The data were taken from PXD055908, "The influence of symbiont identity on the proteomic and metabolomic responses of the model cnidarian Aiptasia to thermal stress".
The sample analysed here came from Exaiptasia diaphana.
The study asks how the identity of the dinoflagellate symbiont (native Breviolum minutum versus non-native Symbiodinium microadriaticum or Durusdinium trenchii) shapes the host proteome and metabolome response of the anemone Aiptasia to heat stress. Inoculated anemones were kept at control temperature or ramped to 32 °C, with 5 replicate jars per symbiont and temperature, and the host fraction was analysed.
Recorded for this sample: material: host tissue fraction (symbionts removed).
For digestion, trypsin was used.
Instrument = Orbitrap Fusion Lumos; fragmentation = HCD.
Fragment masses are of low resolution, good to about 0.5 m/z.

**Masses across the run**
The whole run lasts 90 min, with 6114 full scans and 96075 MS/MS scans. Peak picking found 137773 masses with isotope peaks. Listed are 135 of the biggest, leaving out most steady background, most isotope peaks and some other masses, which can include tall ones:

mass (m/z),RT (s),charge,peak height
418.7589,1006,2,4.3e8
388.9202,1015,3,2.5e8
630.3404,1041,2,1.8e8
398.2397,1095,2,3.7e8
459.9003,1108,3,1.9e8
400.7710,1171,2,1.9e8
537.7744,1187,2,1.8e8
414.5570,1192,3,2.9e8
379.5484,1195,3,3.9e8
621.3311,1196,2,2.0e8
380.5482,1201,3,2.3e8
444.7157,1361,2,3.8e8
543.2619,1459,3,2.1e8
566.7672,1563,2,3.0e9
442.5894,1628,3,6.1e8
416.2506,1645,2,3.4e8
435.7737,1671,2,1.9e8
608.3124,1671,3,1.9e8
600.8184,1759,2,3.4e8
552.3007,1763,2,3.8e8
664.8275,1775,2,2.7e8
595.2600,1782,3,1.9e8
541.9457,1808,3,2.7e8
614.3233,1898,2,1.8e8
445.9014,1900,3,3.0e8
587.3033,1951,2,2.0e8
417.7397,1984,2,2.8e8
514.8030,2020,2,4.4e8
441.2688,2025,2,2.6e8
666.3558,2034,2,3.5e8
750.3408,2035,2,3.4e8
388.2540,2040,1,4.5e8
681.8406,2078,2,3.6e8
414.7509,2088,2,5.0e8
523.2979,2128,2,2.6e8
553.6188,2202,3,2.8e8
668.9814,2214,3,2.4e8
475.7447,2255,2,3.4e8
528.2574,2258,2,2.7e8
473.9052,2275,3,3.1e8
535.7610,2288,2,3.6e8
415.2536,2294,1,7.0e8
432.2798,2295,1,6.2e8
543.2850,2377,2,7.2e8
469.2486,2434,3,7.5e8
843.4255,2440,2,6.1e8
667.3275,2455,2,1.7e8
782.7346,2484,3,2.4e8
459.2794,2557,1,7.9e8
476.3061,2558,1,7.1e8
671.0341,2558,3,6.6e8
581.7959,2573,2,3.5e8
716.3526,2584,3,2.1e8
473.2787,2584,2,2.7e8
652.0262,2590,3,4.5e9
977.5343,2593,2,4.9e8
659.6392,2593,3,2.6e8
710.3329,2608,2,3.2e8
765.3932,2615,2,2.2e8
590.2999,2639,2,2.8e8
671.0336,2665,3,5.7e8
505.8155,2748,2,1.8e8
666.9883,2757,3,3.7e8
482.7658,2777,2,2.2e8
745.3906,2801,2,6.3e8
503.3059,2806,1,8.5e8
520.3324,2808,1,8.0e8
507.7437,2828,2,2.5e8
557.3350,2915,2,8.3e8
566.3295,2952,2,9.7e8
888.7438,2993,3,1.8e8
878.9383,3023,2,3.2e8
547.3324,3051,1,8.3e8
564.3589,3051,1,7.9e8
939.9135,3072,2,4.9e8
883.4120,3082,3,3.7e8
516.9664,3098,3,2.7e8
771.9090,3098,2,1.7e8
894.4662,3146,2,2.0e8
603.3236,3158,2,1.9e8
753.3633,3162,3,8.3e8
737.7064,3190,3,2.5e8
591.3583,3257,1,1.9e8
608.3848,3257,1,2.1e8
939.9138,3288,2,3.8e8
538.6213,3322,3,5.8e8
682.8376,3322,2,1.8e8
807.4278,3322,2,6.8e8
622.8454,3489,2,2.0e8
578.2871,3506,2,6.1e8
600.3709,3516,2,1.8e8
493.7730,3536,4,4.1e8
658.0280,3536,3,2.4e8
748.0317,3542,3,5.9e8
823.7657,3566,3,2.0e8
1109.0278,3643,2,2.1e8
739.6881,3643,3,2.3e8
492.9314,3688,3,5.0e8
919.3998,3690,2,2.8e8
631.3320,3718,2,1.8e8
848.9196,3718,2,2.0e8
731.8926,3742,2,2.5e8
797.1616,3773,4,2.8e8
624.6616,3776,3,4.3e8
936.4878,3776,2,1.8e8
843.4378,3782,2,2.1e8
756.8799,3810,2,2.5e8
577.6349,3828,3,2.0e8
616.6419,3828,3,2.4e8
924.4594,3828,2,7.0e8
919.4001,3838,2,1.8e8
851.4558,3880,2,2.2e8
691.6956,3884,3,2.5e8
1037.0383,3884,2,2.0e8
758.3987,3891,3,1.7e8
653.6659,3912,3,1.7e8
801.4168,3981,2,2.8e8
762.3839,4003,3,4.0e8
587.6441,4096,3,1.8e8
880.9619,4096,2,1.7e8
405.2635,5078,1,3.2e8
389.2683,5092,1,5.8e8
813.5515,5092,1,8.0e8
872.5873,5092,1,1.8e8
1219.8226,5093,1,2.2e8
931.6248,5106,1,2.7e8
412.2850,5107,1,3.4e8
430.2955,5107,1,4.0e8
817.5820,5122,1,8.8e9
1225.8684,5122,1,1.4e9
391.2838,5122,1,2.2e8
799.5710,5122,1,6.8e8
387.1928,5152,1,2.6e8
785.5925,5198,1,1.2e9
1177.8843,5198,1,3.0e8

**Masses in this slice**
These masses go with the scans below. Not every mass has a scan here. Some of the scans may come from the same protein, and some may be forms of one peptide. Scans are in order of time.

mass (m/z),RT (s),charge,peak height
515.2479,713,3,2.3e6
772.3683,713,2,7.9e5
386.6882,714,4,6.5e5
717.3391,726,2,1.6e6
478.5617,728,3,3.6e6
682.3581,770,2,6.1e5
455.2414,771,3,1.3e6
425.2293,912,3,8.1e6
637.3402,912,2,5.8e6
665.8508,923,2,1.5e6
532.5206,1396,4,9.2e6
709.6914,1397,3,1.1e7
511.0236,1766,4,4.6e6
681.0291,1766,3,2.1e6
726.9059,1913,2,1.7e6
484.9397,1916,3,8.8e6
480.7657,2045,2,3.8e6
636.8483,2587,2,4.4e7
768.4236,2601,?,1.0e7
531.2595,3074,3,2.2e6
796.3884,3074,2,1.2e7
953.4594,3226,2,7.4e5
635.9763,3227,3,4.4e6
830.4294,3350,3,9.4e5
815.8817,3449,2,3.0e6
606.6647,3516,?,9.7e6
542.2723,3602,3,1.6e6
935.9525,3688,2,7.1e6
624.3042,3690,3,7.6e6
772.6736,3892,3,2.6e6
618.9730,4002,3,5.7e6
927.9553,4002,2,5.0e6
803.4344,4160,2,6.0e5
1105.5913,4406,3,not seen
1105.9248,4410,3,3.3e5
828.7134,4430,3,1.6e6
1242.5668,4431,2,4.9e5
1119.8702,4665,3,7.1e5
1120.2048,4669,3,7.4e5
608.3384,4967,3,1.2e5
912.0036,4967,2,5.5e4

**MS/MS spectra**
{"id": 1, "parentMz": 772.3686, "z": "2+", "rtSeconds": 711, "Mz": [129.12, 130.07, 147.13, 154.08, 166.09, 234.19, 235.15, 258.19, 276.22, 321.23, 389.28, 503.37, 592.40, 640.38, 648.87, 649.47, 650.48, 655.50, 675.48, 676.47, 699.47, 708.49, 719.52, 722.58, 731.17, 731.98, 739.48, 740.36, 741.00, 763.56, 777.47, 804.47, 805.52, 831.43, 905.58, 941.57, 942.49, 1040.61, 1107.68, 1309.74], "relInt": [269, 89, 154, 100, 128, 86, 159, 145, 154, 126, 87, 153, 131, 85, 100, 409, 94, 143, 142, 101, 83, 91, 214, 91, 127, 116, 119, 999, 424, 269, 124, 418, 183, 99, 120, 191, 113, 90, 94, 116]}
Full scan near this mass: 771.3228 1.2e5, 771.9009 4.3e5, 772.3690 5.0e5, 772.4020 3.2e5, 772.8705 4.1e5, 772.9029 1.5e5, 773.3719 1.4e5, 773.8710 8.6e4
Assigned peaks: 129.12 = y1-H2O, 147.13 = y1, 235.15 = b2, 258.19 = y2-H2O, 276.22 = y2, 389.28 = y3, 649.47 = y5, 650.48 = y5 isotope, 655.50 = y11^2, 699.47 = b12^2, 763.56 = parent-H2O^2, 777.47 = y6, 905.58 = y7, 1107.68 = y9, 1309.74 = y11
Proposed peptides: {"SM(+15.99)SDSDKKPYLEK": "very strong"}

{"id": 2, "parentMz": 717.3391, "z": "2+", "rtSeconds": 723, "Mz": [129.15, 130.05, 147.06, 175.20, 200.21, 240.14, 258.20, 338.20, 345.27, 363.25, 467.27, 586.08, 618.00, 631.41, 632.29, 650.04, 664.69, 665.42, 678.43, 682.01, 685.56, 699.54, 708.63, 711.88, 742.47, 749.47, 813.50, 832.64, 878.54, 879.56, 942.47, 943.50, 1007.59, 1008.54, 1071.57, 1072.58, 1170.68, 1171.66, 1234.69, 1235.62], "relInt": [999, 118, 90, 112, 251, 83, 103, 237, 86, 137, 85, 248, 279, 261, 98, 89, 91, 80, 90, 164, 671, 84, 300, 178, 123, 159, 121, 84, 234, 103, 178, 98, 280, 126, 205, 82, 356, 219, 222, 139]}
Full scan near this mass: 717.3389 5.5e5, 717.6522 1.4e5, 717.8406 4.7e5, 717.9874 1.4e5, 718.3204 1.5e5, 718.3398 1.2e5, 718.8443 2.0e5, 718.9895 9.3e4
Assigned peaks: 175.20 = y1, 200.21 = b2, 338.20 = y2, 345.27 = b3-H2O, 363.25 = b3, 467.27 = y3, 618.00 = y9^2, 682.01 = y10^2, 708.63 = parent-H2O^2, 742.47 = y5, 813.50 = y6, 942.47 = y7, 943.50 = y7 isotope, 1071.57 = y8, 1072.58 = y8 isotope, 1234.69 = y9, 1235.62 = y9 isotope
Proposed peptides: {"AKYEEAM(+15.99)KEYR": "very strong"}

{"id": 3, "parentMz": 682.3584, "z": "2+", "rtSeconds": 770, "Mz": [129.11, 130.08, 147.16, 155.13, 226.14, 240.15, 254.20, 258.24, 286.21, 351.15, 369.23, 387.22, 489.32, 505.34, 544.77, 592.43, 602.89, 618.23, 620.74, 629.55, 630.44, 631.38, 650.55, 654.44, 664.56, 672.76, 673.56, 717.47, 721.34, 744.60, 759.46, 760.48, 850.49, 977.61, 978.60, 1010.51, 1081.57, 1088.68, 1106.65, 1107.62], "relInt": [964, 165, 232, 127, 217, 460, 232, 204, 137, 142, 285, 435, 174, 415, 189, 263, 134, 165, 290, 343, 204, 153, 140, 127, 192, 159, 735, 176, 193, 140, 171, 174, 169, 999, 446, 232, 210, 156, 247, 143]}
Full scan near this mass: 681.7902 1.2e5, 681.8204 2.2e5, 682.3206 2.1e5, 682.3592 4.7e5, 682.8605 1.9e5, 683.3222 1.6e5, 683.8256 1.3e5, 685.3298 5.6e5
Assigned peaks: 129.11 = y1-H2O, 147.16 = y1, 240.15 = b2-H2O, 258.24 = b2, 369.23 = b3-H2O, 387.22 = b3, 489.32 = y8^2, 673.56 = parent-H2O^2, 717.47 = y6, 760.48 = b6, 977.61 = y8, 978.60 = y8 isotope, 1088.68 = y9-H2O, 1106.65 = y9, 1107.62 = y9 isotope
Proposed peptides: {"EKEPYLKEEAK": "very strong"}

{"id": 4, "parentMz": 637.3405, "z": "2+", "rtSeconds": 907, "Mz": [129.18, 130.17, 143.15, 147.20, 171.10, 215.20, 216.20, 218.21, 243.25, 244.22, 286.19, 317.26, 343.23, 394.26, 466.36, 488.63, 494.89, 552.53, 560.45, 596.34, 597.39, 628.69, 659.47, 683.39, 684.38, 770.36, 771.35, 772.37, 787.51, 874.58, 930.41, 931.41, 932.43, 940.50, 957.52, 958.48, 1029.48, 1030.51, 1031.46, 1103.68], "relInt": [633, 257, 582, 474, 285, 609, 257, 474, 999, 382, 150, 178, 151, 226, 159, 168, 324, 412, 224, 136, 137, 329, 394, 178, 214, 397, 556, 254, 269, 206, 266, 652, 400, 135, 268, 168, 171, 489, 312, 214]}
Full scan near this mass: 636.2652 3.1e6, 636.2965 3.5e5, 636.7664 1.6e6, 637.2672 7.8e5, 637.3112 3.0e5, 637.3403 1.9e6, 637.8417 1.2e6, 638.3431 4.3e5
Assigned peaks: 129.18 = y1-H2O, 143.15 = a2, 147.20 = y1, 171.10 = b2, 218.21 = y2, 286.19 = b3, 317.26 = y3, 394.26 = y7^2, 494.89 = y9^2, 552.53 = y10^2, 560.45 = y5, 597.39 = b6-H2O, 628.69 = parent-H2O^2, 659.47 = y6, 787.51 = y7, 874.58 = y8, 940.50 = b9-NH3, 957.52 = b9, 958.48 = b9 isotope, 1103.68 = y10
Proposed peptides: {"GLDNSKVNEVAK": "very strong"}

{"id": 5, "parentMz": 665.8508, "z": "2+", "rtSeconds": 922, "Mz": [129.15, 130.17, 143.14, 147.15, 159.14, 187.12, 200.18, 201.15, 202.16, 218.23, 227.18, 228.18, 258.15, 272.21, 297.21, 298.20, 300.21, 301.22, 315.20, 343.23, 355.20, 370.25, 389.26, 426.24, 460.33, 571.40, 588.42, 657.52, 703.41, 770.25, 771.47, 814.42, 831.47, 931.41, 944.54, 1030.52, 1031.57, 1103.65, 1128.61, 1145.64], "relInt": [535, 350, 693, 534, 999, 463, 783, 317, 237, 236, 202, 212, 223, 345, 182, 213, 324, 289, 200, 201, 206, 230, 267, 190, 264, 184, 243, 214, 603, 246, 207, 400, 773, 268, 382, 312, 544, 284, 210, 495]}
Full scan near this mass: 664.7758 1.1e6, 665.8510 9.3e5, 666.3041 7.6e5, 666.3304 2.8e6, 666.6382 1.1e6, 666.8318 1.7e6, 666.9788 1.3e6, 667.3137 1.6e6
Assigned peaks: 129.15 = y1-H2O, 147.15 = y1, 200.18 = a2, 218.23 = y2, 228.18 = b2, 315.20 = a3, 343.23 = b3, 1103.65 = y10
Proposed peptides: {"(+57.02)-GLDNSKVNEVAK": "very weak"}

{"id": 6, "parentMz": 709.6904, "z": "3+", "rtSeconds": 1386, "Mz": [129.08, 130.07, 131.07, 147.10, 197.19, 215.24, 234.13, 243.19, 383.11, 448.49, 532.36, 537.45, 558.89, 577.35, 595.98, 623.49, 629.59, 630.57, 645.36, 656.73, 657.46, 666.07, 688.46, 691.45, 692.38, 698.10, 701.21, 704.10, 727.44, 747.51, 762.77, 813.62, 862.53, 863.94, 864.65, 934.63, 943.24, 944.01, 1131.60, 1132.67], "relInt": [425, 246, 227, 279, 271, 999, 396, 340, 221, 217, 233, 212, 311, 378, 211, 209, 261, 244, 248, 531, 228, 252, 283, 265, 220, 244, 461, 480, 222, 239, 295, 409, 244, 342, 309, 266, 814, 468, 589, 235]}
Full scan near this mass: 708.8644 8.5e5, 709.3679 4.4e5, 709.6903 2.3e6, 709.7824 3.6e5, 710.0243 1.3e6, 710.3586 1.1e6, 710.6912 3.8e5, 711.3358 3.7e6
Assigned peaks: 129.08 = y1-H2O, 147.10 = y1, 215.24 = a2, 234.13 = y2, 243.19 = b2, 577.35 = y5, 704.10 = parent-H2O^3, 727.44 = y14^2, 747.51 = y7, 762.77 = y15^2, 813.62 = y16^2, 862.53 = y8, 863.94 = y17^2, 943.24 = y19^2, 1131.60 = y11, 1132.67 = y11 isotope
Proposed peptides: {"EIGTTTAGHKGPDDAVTLESK": "very strong"}

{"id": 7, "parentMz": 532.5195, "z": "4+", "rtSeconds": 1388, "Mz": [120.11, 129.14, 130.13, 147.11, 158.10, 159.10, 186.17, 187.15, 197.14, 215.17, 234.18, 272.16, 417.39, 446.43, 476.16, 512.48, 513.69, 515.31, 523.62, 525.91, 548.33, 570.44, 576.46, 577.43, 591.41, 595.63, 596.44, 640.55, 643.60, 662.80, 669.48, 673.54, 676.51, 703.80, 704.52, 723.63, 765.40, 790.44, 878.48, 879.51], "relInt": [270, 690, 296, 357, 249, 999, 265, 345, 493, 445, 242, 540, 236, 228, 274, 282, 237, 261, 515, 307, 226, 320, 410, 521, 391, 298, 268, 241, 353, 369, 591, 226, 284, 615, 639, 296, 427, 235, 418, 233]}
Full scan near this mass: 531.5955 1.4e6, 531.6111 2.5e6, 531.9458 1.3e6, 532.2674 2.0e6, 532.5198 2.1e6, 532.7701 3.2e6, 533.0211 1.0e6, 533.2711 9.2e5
Same neutral mass as scan 6, at another charge and at about the same time. Recurring here: scan 6's y1, y2 and y5.
Assigned peaks: 129.14 = y1-H2O, 147.11 = y1, 215.17 = a2, 234.18 = y2, 272.16 = a3, 476.16 = y4, 577.43 = y5, 676.51 = y6
Proposed peptides: {"EIGTTTAGHKGPDDAVTLESK": "strong"}

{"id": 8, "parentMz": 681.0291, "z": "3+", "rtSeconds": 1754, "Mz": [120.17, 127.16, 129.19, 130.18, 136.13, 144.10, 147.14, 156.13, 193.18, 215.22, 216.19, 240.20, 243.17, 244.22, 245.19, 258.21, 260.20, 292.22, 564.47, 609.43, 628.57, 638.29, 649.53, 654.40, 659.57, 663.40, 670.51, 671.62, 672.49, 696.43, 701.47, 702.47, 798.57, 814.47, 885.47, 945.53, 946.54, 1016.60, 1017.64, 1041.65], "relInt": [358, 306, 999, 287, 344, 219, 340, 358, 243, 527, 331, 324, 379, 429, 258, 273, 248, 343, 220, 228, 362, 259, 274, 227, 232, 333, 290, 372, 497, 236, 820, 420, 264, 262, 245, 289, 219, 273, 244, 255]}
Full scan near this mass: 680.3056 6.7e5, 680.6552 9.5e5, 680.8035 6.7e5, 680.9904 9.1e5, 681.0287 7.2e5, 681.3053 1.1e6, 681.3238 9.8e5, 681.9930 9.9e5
Assigned peaks: 120.17 = a1, 129.19 = y1-H2O, 147.14 = y1, 258.21 = y2-H2O, 564.47 = y11^2, 670.51 = y13^2, 701.47 = y7, 814.47 = y8
Proposed peptides: {"M(+15.99)ANQKLPDGQKIPSLAGEK": "strong"}

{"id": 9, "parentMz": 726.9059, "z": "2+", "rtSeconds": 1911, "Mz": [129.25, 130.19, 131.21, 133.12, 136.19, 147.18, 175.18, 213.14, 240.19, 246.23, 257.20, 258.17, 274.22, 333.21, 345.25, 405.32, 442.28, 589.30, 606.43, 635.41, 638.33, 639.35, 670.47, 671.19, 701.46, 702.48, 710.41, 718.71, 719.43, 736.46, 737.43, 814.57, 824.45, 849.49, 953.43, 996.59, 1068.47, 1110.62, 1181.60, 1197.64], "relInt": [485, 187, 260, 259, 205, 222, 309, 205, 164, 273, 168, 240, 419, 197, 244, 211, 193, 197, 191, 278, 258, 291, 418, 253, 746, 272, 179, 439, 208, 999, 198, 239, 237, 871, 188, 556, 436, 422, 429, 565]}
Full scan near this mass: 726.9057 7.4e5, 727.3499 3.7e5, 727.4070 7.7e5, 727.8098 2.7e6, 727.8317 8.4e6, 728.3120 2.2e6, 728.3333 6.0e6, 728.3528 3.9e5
Against scan 8, the neutral mass is about 588.27 Da lighter. Recurring here: scan 8's y1, y7, y8 and y13^2.
Assigned peaks: 129.25 = y1-H2O, 147.18 = y1, 258.17 = y2-H2O, 333.21 = y3, 639.35 = b6, 670.47 = y13^2, 701.46 = y7, 702.48 = y7 isotope, 814.57 = y8, 849.49 = b8
Proposed peptides: {"LPDGQKIPSLAGEK": "very strong"}

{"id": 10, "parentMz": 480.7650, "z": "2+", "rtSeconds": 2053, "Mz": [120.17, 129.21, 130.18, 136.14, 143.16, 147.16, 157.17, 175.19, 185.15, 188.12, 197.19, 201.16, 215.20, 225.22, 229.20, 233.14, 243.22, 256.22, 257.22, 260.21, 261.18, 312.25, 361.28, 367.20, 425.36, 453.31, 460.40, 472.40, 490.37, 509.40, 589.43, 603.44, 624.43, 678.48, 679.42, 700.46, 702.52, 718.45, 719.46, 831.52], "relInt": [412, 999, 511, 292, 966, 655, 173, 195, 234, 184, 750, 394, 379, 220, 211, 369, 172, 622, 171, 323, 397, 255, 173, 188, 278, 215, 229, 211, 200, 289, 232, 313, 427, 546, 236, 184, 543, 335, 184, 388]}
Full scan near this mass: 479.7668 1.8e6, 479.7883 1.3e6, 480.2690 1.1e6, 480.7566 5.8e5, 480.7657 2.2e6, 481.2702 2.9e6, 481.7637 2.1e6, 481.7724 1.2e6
Assigned peaks: 129.21 = y1-H2O, 147.16 = y1, 215.20 = a2, 225.22 = b2-H2O, 243.22 = b2 or y2-NH3, 260.21 = y2, 460.40 = y4, 589.43 = y5, 700.46 = y6-H2O, 718.45 = y6, 719.46 = y6 isotope, 831.52 = y7
Proposed peptides: {"ELEESLLK": "strong"}

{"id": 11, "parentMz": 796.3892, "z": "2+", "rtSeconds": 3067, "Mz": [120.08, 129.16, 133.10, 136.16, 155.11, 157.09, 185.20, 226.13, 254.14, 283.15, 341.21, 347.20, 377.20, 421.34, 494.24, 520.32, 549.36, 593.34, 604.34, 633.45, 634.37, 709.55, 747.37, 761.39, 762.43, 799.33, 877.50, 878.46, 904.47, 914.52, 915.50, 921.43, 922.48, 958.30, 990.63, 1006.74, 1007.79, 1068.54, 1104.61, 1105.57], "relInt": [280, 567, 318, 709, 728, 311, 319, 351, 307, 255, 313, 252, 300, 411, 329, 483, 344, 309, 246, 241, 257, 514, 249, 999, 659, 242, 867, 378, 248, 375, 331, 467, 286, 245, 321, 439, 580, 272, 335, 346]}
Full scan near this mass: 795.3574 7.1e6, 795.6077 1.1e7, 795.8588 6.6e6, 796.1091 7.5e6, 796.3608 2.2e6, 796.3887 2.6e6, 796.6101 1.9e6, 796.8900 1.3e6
Assigned peaks: 120.08 = Imm-F, 157.09 = b2-H2O or y1-H2O, 254.14 = b3-H2O, 341.21 = b4-H2O, 347.20 = y3, 494.24 = y4, 593.34 = y5, 709.55 = y13^2, 877.50 = y8, 878.46 = y8 isotope, 990.63 = y9, 1104.61 = y10
Proposed peptides: {"SSPSENLGQVVFGDR": "very strong"}

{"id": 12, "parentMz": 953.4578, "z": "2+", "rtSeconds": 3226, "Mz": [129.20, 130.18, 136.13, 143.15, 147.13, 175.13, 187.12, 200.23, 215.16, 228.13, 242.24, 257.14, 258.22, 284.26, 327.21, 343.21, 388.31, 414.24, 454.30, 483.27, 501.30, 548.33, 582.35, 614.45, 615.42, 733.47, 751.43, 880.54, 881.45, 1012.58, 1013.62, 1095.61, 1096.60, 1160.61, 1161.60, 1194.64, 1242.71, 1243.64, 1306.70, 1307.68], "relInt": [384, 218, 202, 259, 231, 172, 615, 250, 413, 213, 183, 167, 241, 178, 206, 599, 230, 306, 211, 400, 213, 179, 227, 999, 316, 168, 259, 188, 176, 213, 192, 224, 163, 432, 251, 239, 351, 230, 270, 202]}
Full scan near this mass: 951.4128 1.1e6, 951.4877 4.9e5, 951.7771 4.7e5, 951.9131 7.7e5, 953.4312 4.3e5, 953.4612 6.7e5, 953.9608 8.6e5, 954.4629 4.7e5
Assigned peaks: 129.20 = y1-H2O, 147.13 = y1, 187.12 = a2, 215.16 = b2, 257.14 = y2-H2O, 258.22 = y2-NH3, 343.21 = b3, 388.31 = y3, 414.24 = b4, 483.27 = b5-H2O, 501.30 = b5, 582.35 = b6-H2O, 614.45 = y5, 615.42 = y5 isotope, 733.47 = y6-H2O, 751.43 = y6, 880.54 = y7-H2O or b15^2, 1012.58 = y8, 1306.70 = y10, 1307.68 = y10 isotope
Proposed peptides: {"DVQASVFM(+15.99)NFHPELQK": "very strong"}

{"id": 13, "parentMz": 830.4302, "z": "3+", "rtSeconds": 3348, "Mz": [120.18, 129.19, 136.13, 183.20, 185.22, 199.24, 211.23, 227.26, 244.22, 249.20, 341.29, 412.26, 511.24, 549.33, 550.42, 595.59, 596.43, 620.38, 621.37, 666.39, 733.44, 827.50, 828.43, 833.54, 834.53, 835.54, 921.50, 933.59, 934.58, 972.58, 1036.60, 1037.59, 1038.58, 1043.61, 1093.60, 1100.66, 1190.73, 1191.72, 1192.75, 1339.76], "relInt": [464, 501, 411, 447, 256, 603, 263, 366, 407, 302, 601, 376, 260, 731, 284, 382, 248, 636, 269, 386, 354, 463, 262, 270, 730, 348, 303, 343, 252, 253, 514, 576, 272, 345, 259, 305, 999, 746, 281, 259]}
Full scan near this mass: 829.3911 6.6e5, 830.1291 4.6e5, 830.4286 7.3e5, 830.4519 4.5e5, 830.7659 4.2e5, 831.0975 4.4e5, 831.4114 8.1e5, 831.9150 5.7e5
Assigned peaks: 120.18 = Imm-F, 136.13 = Imm-Y, 549.33 = y4, 550.42 = y4 isotope, 620.38 = y5, 621.37 = y5 isotope, 733.44 = y6, 827.50 = b8, 834.53 = y7, 835.54 = y7 isotope, 933.59 = y8, 934.58 = y8 isotope, 1037.59 = b10, 1038.58 = b10 isotope, 1339.76 = y12
Proposed peptides: {"AVNKNDGQPIISGDFVTLAPYNR": "strong"}

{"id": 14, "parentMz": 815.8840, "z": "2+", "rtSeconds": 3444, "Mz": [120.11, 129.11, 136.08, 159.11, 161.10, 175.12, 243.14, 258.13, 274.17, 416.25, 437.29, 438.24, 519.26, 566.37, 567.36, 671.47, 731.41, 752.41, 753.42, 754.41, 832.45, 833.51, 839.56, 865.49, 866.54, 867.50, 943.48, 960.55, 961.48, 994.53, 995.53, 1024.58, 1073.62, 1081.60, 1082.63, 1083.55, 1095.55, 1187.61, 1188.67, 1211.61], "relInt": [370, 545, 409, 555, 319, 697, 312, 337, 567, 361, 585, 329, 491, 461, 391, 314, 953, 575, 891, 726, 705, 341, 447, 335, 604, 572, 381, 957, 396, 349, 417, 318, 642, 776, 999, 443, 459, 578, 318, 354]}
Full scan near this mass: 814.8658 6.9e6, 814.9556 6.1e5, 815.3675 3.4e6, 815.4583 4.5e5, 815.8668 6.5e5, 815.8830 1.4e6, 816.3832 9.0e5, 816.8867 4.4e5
Assigned peaks: 159.11 = Imm-W, 175.12 = y1, 258.13 = b3, 519.26 = y4, 671.47 = b6, 731.41 = y6, 832.45 = y7, 833.51 = y7 isotope, 960.55 = y8, 961.48 = y8 isotope, 1073.62 = y9, 1187.61 = y10, 1188.67 = y10 isotope
Proposed peptides: {"AADWNLQTPDWTGR": "very strong"}

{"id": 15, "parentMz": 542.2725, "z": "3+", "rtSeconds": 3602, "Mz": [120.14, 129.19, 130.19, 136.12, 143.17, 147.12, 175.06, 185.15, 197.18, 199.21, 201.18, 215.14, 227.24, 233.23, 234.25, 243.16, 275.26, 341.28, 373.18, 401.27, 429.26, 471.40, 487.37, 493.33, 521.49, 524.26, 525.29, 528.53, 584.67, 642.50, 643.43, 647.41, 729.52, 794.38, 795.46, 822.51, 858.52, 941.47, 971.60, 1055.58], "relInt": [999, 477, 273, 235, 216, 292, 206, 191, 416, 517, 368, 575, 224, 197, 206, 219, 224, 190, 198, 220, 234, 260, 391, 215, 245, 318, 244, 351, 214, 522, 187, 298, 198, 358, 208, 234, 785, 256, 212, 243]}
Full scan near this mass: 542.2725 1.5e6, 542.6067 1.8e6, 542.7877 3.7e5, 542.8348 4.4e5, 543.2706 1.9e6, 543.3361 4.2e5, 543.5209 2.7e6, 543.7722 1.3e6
Assigned peaks: 120.14 = Imm-F, 129.19 = y1-H2O, 147.12 = y1, 215.14 = a2, 243.16 = b2, 275.26 = y2, 373.18 = y3-NH3, 471.40 = y7^2, 487.37 = y4, 528.53 = y8^2, 584.67 = y9^2, 642.50 = y10^2, 647.41 = y5, 794.38 = y6, 795.46 = y6 isotope, 941.47 = y7, 1055.58 = y8
Proposed peptides: {"ELVDLNFFC(+57.02)PDKK": "very strong"}

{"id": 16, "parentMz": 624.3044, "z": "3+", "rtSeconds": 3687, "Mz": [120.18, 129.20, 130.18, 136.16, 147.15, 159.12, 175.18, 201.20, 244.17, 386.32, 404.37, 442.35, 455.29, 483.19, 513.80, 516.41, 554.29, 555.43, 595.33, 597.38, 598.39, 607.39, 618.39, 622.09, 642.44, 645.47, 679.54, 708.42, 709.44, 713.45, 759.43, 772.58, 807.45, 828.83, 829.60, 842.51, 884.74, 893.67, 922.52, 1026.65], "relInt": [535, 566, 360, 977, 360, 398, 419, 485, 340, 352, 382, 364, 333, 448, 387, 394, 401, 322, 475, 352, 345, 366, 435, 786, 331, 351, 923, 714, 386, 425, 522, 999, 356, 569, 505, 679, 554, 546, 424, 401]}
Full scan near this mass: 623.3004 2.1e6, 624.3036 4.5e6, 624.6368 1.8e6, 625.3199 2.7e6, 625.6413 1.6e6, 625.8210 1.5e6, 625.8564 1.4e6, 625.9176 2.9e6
Assigned peaks: 120.18 = Imm-F, 129.20 = y1-H2O, 136.16 = Imm-Y, 147.15 = y1, 516.41 = y4, 595.33 = b5, 618.39 = parent-H2O^3, 645.47 = y5, 708.42 = b6, 709.44 = b6 isotope, 759.43 = y6, 807.45 = b7, 922.52 = y7
Proposed peptides: {"M(+15.99)QFGDIVAAYNEIQQK": "very strong"}

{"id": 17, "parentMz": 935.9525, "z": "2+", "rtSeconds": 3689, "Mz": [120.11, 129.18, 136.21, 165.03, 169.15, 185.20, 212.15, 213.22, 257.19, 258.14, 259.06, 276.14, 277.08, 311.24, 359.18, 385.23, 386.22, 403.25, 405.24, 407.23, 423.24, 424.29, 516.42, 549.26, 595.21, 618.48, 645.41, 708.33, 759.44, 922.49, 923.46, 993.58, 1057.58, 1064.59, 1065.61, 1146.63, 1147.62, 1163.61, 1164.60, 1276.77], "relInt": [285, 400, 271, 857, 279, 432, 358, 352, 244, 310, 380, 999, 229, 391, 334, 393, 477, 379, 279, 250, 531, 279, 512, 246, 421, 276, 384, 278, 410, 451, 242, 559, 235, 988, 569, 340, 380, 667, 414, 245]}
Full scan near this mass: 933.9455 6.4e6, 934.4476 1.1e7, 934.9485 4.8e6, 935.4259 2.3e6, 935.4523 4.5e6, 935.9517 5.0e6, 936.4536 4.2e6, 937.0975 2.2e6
Same neutral mass as scan 16, at another charge and at about the same time. Recurring here: scan 16's b5, b6, y4, y5, y6 and y7.
Assigned peaks: 129.18 = y1-H2O, 136.21 = Imm-Y, 257.19 = y2-H2O, 258.14 = b2-H2O, 259.06 = b2-NH3, 276.14 = b2, 385.23 = y3-H2O, 403.25 = y3, 405.24 = b3-H2O, 423.24 = b3, 516.42 = y4, 595.21 = b5, 645.41 = y5, 708.33 = b6, 759.44 = y6, 922.49 = y7, 923.46 = y7 isotope, 993.58 = y8, 1064.59 = y9, 1065.61 = y9 isotope, 1163.61 = y10, 1164.60 = y10 isotope, 1276.77 = y11
Proposed peptides: {"M(+15.99)QFGDIVAAYNEIQQK": "very strong"}

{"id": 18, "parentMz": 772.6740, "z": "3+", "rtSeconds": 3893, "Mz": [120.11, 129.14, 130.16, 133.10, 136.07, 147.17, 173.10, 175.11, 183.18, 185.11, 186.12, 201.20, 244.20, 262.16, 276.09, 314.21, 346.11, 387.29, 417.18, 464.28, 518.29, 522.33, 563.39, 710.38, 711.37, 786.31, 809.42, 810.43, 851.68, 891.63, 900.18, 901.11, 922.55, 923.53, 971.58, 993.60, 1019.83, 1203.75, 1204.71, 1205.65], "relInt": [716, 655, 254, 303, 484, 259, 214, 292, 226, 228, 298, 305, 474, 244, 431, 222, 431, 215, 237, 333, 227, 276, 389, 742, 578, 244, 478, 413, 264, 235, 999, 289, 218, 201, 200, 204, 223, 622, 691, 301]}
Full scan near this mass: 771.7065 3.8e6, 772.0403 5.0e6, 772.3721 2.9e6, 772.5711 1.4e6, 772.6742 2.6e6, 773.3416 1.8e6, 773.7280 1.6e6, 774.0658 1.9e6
Assigned peaks: nothing assigned
Proposed peptides: none found

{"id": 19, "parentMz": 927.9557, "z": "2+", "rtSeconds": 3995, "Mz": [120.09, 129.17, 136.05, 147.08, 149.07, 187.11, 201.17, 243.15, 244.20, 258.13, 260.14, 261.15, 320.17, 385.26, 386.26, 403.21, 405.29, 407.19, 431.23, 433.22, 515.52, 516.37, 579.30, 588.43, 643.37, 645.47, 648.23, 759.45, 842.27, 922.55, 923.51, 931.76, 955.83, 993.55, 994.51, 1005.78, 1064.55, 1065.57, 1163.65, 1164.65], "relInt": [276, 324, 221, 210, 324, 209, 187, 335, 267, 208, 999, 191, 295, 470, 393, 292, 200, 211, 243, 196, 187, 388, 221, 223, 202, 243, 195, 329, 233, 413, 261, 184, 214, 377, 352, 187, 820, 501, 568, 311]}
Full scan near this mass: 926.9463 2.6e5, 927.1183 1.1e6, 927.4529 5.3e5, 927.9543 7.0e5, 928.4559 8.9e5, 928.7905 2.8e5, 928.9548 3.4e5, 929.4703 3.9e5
Relative to scan 17, this peptide measures about 15.99 Da lighter. Shared peaks include that scan's y3, y4, y5, y6, y7, y8, y9 and y10. Moved by the same mass: that scan's b2 to 260.14, b3 to 407.19, b5 to 579.30.
Assigned peaks: 120.09 = Imm-F, 129.17 = y1-H2O, 136.05 = Imm-Y, 147.08 = y1, 243.15 = b2-NH3, 258.13 = y2-NH3, 260.14 = b2, 385.26 = y3-H2O, 403.21 = y3, 407.19 = b3, 516.37 = y4, 579.30 = b5, 645.47 = y5, 759.45 = y6, 922.55 = y7, 923.51 = y7 isotope, 993.55 = y8, 1064.55 = y9, 1065.57 = y9 isotope, 1163.65 = y10, 1164.65 = y10 isotope
Proposed peptides: {"MQFGDIVAAYNEIQQK": "very strong"}

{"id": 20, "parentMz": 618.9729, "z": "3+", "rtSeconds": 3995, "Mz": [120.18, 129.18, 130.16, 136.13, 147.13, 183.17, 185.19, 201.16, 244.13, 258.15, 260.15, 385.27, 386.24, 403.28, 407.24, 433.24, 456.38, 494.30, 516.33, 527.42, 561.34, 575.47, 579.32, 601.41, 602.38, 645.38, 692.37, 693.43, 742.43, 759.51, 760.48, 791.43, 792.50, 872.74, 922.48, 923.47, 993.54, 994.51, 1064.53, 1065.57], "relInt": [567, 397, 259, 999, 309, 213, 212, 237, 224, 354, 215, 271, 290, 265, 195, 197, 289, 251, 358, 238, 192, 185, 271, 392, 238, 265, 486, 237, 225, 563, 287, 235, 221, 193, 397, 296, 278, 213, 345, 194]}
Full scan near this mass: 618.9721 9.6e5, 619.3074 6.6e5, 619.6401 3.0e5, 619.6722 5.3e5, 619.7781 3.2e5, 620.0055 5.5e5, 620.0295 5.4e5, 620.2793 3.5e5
Same neutral mass as scan 19, at another charge and at about the same time. Recurring here: that scan's y1, y3, y4, y5, y6, y7, y8 and y9.
Assigned peaks: 120.18 = Imm-F, 129.18 = y1-H2O, 136.13 = Imm-Y, 147.13 = y1, 258.15 = y2-NH3, 260.15 = b2, 385.27 = y3-H2O, 386.24 = y3-NH3, 403.28 = y3, 407.24 = b3, 516.33 = y4, 561.34 = b5-H2O, 579.32 = b5, 645.38 = y5, 692.37 = b6, 693.43 = b6 isotope, 742.43 = y6-NH3, 759.51 = y6, 760.48 = y6 isotope, 791.43 = b7, 922.48 = y7, 923.47 = y7 isotope, 993.54 = y8, 994.51 = y8 isotope, 1064.53 = y9, 1065.57 = y9 isotope
Proposed peptides: {"MQFGDIVAAYNEIQQK": "very strong"}

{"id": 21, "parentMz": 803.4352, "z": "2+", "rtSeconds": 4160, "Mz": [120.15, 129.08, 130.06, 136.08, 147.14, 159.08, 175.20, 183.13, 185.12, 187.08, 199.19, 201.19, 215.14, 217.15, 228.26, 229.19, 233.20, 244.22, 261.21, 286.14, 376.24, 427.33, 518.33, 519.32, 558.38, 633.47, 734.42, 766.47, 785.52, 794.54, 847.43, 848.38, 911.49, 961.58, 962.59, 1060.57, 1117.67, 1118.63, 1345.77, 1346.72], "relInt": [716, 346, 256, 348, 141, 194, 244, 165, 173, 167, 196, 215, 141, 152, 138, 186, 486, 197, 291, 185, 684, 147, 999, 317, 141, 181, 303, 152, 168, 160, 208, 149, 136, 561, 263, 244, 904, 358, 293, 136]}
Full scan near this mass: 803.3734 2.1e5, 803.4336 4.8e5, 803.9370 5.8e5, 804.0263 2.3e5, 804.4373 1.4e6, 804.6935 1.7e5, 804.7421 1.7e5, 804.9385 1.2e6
Assigned peaks: 175.20 = y1, 233.20 = a2, 244.22 = b2-NH3, 261.21 = b2, 376.24 = b3, 518.33 = y4, 519.32 = y4 isotope, 633.47 = y5, 734.42 = y6, 794.54 = parent-H2O^2, 847.43 = y7, 961.58 = y8, 962.59 = y8 isotope, 1060.57 = y9, 1117.67 = y10, 1118.63 = y10 isotope, 1345.77 = y12, 1346.72 = y12 isotope
Proposed peptides: {"FIDIGVNLTDPVFR": "very strong"}

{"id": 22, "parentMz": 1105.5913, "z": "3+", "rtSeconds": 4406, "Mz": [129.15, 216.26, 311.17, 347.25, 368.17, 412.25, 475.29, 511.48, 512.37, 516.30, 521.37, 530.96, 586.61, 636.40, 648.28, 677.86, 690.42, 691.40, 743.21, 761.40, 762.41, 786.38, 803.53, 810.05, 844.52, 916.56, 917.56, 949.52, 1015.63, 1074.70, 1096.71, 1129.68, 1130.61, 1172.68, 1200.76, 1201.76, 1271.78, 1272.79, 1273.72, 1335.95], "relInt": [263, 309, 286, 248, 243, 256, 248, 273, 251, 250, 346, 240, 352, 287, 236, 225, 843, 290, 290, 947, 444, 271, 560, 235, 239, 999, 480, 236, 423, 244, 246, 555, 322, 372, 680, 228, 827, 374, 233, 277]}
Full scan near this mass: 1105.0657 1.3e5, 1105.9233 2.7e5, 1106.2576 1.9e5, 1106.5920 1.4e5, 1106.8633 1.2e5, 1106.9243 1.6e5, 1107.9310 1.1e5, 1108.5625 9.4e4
Assigned peaks: 129.15 = y1-H2O, 347.25 = y3, 475.29 = y4, 516.30 = b5-H2O, 636.40 = b12^2 or y12^2, 648.28 = b6, 690.42 = y6, 691.40 = y6 isotope, 761.40 = b7, 762.41 = b7 isotope, 786.38 = y7-NH3, 803.53 = y7, 916.56 = y8, 917.56 = y8 isotope, 1015.63 = y9, 1129.68 = y10, 1130.61 = y10 isotope, 1172.68 = b11, 1200.76 = y11, 1201.76 = y11 isotope, 1271.78 = y12, 1272.79 = y12 isotope
Proposed peptides: {"SGNKFNLPNSLVVLTESNEAANVLLSQQVTK": "strong"}

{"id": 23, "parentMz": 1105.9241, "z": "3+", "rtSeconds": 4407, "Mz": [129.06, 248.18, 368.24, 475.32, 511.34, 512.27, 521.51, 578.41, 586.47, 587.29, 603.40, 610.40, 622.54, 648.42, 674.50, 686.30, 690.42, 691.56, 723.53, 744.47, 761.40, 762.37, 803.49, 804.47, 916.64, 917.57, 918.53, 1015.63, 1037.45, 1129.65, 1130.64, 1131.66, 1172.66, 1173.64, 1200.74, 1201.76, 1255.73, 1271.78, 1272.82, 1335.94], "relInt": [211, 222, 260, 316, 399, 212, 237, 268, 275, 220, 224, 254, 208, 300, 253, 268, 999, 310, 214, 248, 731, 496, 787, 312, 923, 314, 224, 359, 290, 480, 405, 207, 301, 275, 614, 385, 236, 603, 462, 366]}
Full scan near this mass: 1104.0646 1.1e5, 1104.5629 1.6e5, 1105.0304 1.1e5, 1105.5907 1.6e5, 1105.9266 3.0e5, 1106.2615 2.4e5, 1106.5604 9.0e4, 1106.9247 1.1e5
Assigned peaks: 129.06 = y1-H2O, 248.18 = y2, 475.32 = y4, 578.41 = b11-H2O^2, 603.40 = y5, 648.42 = b6, 686.30 = b13^2, 690.42 = y6, 691.56 = y6 isotope, 744.47 = b7-NH3, 761.40 = b7, 803.49 = y7, 804.47 = y7 isotope, 916.64 = y8 or y17^2, 1015.63 = y9, 1129.65 = y10, 1130.64 = y10 isotope, 1200.74 = y11, 1201.76 = y11 isotope, 1255.73 = b12-NH3, 1271.78 = y12, 1272.82 = y12 isotope
Proposed peptides: {"SGNKFNLPN(+0.98)SLVVLTESNEAANVLLSQQVTK": "weak", "SGNKFNLPNSLVVLTESNEAANVLLSQQVTK picked at isotope +1": "very weak", "SGN(+0.98)KFNLPNSLVVLTESNEAANVLLSQQVTK": "very weak", "SGNKFN(+0.98)LPNSLVVLTESNEAANVLLSQQVTK": "very weak"}
A deamidated peptide is hard to tell from a heavier isotope of the unmodified one.

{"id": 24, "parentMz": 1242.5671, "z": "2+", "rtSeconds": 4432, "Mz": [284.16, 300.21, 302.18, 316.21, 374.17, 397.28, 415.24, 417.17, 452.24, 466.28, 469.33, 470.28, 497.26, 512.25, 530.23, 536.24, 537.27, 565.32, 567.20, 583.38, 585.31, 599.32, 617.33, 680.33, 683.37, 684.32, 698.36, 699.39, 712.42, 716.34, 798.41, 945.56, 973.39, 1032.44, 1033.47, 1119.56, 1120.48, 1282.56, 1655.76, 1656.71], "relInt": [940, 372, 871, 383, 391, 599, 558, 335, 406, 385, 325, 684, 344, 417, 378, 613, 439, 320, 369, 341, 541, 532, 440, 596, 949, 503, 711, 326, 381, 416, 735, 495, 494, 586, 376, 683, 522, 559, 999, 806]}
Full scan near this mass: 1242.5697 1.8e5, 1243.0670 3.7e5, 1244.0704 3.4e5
Assigned peaks: 316.21 = b3, 397.28 = b4-H2O, 415.24 = b4, 512.25 = b5-H2O, 530.23 = b5, 536.24 = y4, 599.32 = b6-H2O, 617.33 = b6, 683.37 = y5, 684.32 = y5 isotope, 698.36 = b7-H2O, 699.39 = b7-H2O isotope, 716.34 = b7, 798.41 = y6, 945.56 = y7, 1032.44 = y8, 1033.47 = y8 isotope, 1119.56 = y9, 1120.48 = y9 isotope, 1282.56 = y10, 1655.76 = y13, 1656.71 = y13 isotope
Proposed peptides: {"LDSVDSVIPFEYSSFDFC(+57.02)QTK": "very strong"}

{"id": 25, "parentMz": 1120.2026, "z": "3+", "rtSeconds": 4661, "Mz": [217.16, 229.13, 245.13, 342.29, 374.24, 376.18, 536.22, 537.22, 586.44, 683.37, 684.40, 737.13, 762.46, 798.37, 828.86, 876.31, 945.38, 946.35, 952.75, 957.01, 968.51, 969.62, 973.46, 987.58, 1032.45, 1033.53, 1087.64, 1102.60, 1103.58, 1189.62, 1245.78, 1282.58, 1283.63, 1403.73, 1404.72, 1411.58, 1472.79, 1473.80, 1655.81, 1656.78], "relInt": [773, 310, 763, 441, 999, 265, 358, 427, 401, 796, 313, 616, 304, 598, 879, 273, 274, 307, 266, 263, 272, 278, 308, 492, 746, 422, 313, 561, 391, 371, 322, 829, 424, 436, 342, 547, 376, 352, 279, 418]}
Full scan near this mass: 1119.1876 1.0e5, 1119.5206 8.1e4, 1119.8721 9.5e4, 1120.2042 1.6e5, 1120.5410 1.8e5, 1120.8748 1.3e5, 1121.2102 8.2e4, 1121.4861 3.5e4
Assigned peaks: 229.13 = b2, 342.29 = b3 or y5^2, 376.18 = y3, 536.22 = y4, 683.37 = y5, 684.40 = y5 isotope, 798.37 = y6, 876.31 = y14-NH3^2 or y14-H2O^2, 945.38 = y7, 969.62 = b8-H2O or y16-NH3^2, 987.58 = b8, 1032.45 = y8, 1033.53 = y8 isotope, 1102.60 = b9, 1103.58 = b9 isotope, 1189.62 = b10, 1282.58 = y10, 1283.63 = y10 isotope, 1403.73 = b12, 1404.72 = b12 isotope, 1411.58 = y11, 1472.79 = b13-H2O, 1473.80 = b13-H2O isotope, 1655.81 = y13
Proposed peptides: {"IDLYVNRLDSVDSVIPFEYSSFDFC(+57.02)QTK picked at isotope +1": "very strong"}

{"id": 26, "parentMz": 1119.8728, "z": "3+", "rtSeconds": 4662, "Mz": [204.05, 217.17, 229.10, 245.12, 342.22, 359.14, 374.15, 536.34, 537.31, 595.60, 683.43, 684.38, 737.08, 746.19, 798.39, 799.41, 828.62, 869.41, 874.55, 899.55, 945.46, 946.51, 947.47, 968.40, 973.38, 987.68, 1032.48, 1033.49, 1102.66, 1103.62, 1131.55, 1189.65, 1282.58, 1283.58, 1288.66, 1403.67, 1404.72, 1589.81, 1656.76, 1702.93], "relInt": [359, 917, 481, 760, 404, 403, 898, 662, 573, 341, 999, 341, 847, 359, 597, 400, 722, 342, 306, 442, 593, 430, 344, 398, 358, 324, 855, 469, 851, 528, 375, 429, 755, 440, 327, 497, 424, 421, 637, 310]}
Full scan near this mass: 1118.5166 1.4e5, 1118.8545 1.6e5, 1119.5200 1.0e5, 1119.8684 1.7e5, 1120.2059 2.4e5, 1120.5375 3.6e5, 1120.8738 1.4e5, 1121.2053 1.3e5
Relative to scan 24, the neutral mass is about 873.48 Da heavier. Shared peaks include scan 24's y4, y5, y6, y7, y8 and y10. Moved by the same mass: that scan's b3 to 1189.65 (b10 here), b4 to 1288.66 (b11 here), b5 to 1403.67 (b12 here), b7 to 1589.81 (b14 here).
Assigned peaks: 229.10 = b2, 342.22 = b3, 536.34 = y4, 595.60 = b10^2, 683.43 = y5, 684.38 = y5 isotope, 746.19 = b13^2, 798.39 = y6, 799.41 = y6 isotope, 828.62 = y13^2, 874.55 = b7, 945.46 = y7, 946.51 = y7 isotope, 987.68 = b8, 1032.48 = y8, 1033.49 = y8 isotope, 1102.66 = b9, 1103.62 = b9 isotope, 1189.65 = b10, 1282.58 = y10, 1283.58 = y10 isotope, 1288.66 = b11, 1403.67 = b12, 1404.72 = b12 isotope, 1589.81 = b14, 1702.93 = b15
Proposed peptides: {"IDLYVNRLDSVDSVIPFEYSSFDFC(+57.02)QTK": "very strong"}

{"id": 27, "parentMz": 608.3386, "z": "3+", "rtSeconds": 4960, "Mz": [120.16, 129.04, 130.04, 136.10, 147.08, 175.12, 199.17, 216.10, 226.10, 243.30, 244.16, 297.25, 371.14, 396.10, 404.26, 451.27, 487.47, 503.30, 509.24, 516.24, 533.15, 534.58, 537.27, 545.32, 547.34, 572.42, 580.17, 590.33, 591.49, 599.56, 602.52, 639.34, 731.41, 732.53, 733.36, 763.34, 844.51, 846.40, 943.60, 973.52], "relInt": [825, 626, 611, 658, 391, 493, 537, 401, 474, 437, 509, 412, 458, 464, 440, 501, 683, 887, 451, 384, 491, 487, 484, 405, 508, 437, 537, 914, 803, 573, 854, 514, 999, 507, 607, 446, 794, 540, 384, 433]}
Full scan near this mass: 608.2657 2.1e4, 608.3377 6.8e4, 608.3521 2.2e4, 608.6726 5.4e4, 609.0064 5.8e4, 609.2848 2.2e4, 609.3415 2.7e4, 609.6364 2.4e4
Assigned peaks: 175.12 = y1, 216.10 = a2, 226.10 = b2-H2O, 244.16 = b2, 404.26 = y4, 503.30 = y5, 639.34 = b6, 731.41 = y7, 732.53 = y7 isotope, 844.51 = y8, 943.60 = y9
Proposed peptides: {"NEPANIIQVLEVVAASR": "very strong"}

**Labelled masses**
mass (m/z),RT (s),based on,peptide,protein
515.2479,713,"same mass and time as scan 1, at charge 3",SM(+15.99)SDSDKKPYLEK,HMG box domain-containing protein (A0A913YRI9)
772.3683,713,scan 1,SM(+15.99)SDSDKKPYLEK,HMG box domain-containing protein (A0A913YRI9)
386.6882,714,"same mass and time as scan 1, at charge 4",SM(+15.99)SDSDKKPYLEK,HMG box domain-containing protein (A0A913YRI9)
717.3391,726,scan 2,AKYEEAM(+15.99)KEYR,HMG box domain-containing protein (A0A913YRI9)
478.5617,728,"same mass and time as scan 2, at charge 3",AKYEEAM(+15.99)KEYR,HMG box domain-containing protein (A0A913YRI9)
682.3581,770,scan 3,EKEPYLKEEAK,HMG box domain-containing protein (A0A913YRI9)
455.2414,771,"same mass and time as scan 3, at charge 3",EKEPYLKEEAK,HMG box domain-containing protein (A0A913YRI9)
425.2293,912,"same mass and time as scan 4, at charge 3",GLDNSKVNEVAK,HMG box domain-containing protein (A0A913YRI9)
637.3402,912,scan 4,GLDNSKVNEVAK,HMG box domain-containing protein (A0A913YRI9)
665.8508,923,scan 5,(+57.02)-GLDNSKVNEVAK (only a guess),"HMG box domain-containing protein (A0A913YRI9), if the peptide is right"
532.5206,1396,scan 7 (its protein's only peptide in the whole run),EIGTTTAGHKGPDDAVTLESK,18 kDa Sin3-associated polypeptide (A0A913X0V8) (rests on one peptide)
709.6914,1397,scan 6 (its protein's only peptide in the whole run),EIGTTTAGHKGPDDAVTLESK,18 kDa Sin3-associated polypeptide (A0A913X0V8) (rests on one peptide)
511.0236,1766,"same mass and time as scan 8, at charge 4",M(+15.99)ANQKLPDGQKIPSLAGEK,HMG box domain-containing protein (A0A913YRI9)
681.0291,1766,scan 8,M(+15.99)ANQKLPDGQKIPSLAGEK,HMG box domain-containing protein (A0A913YRI9)
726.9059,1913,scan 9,LPDGQKIPSLAGEK,HMG box domain-containing protein (A0A913YRI9)
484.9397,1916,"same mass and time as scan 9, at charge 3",LPDGQKIPSLAGEK,HMG box domain-containing protein (A0A913YRI9)
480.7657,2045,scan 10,ELEESLLK,PAT complex subunit CCDC47 (A0A913WY85)
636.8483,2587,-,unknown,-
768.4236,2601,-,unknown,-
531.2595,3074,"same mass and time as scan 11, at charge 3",SSPSENLGQVVFGDR,Transmembrane 9 superfamily member (A0A913Y248)
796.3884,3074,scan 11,SSPSENLGQVVFGDR,Transmembrane 9 superfamily member (A0A913Y248)
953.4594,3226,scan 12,DVQASVFM(+15.99)NFHPELQK,GB1/RHD3-type G domain-containing protein (A0A913XZX5)
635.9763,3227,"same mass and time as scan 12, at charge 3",DVQASVFM(+15.99)NFHPELQK,GB1/RHD3-type G domain-containing protein (A0A913XZX5)
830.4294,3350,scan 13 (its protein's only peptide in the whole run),AVNKNDGQPIISGDFVTLAPYNR,Uncharacterized protein (A0A913YJ03) (rests on one peptide)
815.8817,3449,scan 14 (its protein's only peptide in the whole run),AADWNLQTPDWTGR,NECAP PHear domain-containing protein (A0A913X818) (rests on one peptide)
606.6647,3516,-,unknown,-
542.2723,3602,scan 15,ELVDLNFFC(+57.02)PDKK,PAT complex subunit CCDC47 (A0A913WY85)
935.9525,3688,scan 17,M(+15.99)QFGDIVAAYNEIQQK,GB1/RHD3-type G domain-containing protein (A0A913XZX5)
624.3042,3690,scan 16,M(+15.99)QFGDIVAAYNEIQQK,GB1/RHD3-type G domain-containing protein (A0A913XZX5)
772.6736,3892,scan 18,unknown,-
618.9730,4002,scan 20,MQFGDIVAAYNEIQQK,GB1/RHD3-type G domain-containing protein (A0A913XZX5)
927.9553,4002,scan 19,MQFGDIVAAYNEIQQK,GB1/RHD3-type G domain-containing protein (A0A913XZX5)
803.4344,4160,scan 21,FIDIGVNLTDPVFR,Deoxyribonuclease TATDN1 (A0A913X4G4)
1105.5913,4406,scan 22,SGNKFNLPNSLVVLTESNEAANVLLSQQVTK,PAT complex subunit CCDC47 (A0A913WY85)
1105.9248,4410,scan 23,SGNKFNLPN(+0.98)SLVVLTESNEAANVLLSQQVTK (uncertain),PAT complex subunit CCDC47 (A0A913WY85)
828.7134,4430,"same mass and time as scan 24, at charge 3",LDSVDSVIPFEYSSFDFC(+57.02)QTK,Transmembrane 9 superfamily member (A0A913Y248)
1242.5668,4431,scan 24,LDSVDSVIPFEYSSFDFC(+57.02)QTK,Transmembrane 9 superfamily member (A0A913Y248)
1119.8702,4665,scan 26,IDLYVNRLDSVDSVIPFEYSSFDFC(+57.02)QTK,Transmembrane 9 superfamily member (A0A913Y248)
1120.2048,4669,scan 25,IDLYVNRLDSVDSVIPFEYSSFDFC(+57.02)QTK picked at isotope +1,Transmembrane 9 superfamily member (A0A913Y248)
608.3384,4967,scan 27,NEPANIIQVLEVVAASR,Deoxyribonuclease TATDN1 (A0A913X4G4)
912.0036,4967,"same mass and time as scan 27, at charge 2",NEPANIIQVLEVVAASR,Deoxyribonuclease TATDN1 (A0A913X4G4)

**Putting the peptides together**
- Scans 1, 2, 3, 4, 8 and 9: 6 peptides of HMG box domain-containing protein (A0A913YRI9). These scans cover residues 55-66, 74-86, 127-145, 153-163 and 166-176 of its 231 residues. Scan 5 may belong here too.
- Scans 10, 15, 22 and 23: 3 peptides of PAT complex subunit CCDC47 (A0A913WY85). These scans cover residues 288-331 and 425-432 of its 493 residues.
- Scans 11, 24, 25 and 26: 3 peptides of Transmembrane 9 superfamily member (A0A913Y248). These scans cover residues 45-72 and 75-89 of its 649 residues.
- Scans 12, 16, 17, 19 and 20: 2 peptides of GB1/RHD3-type G domain-containing protein (A0A913XZX5). These scans cover residues 454-469 and 479-494 of its 635 residues.
- Scans 21 and 27: 2 peptides of Deoxyribonuclease TATDN1 (A0A913X4G4). These scans cover residues 12-25 and 268-284 of its 305 residues.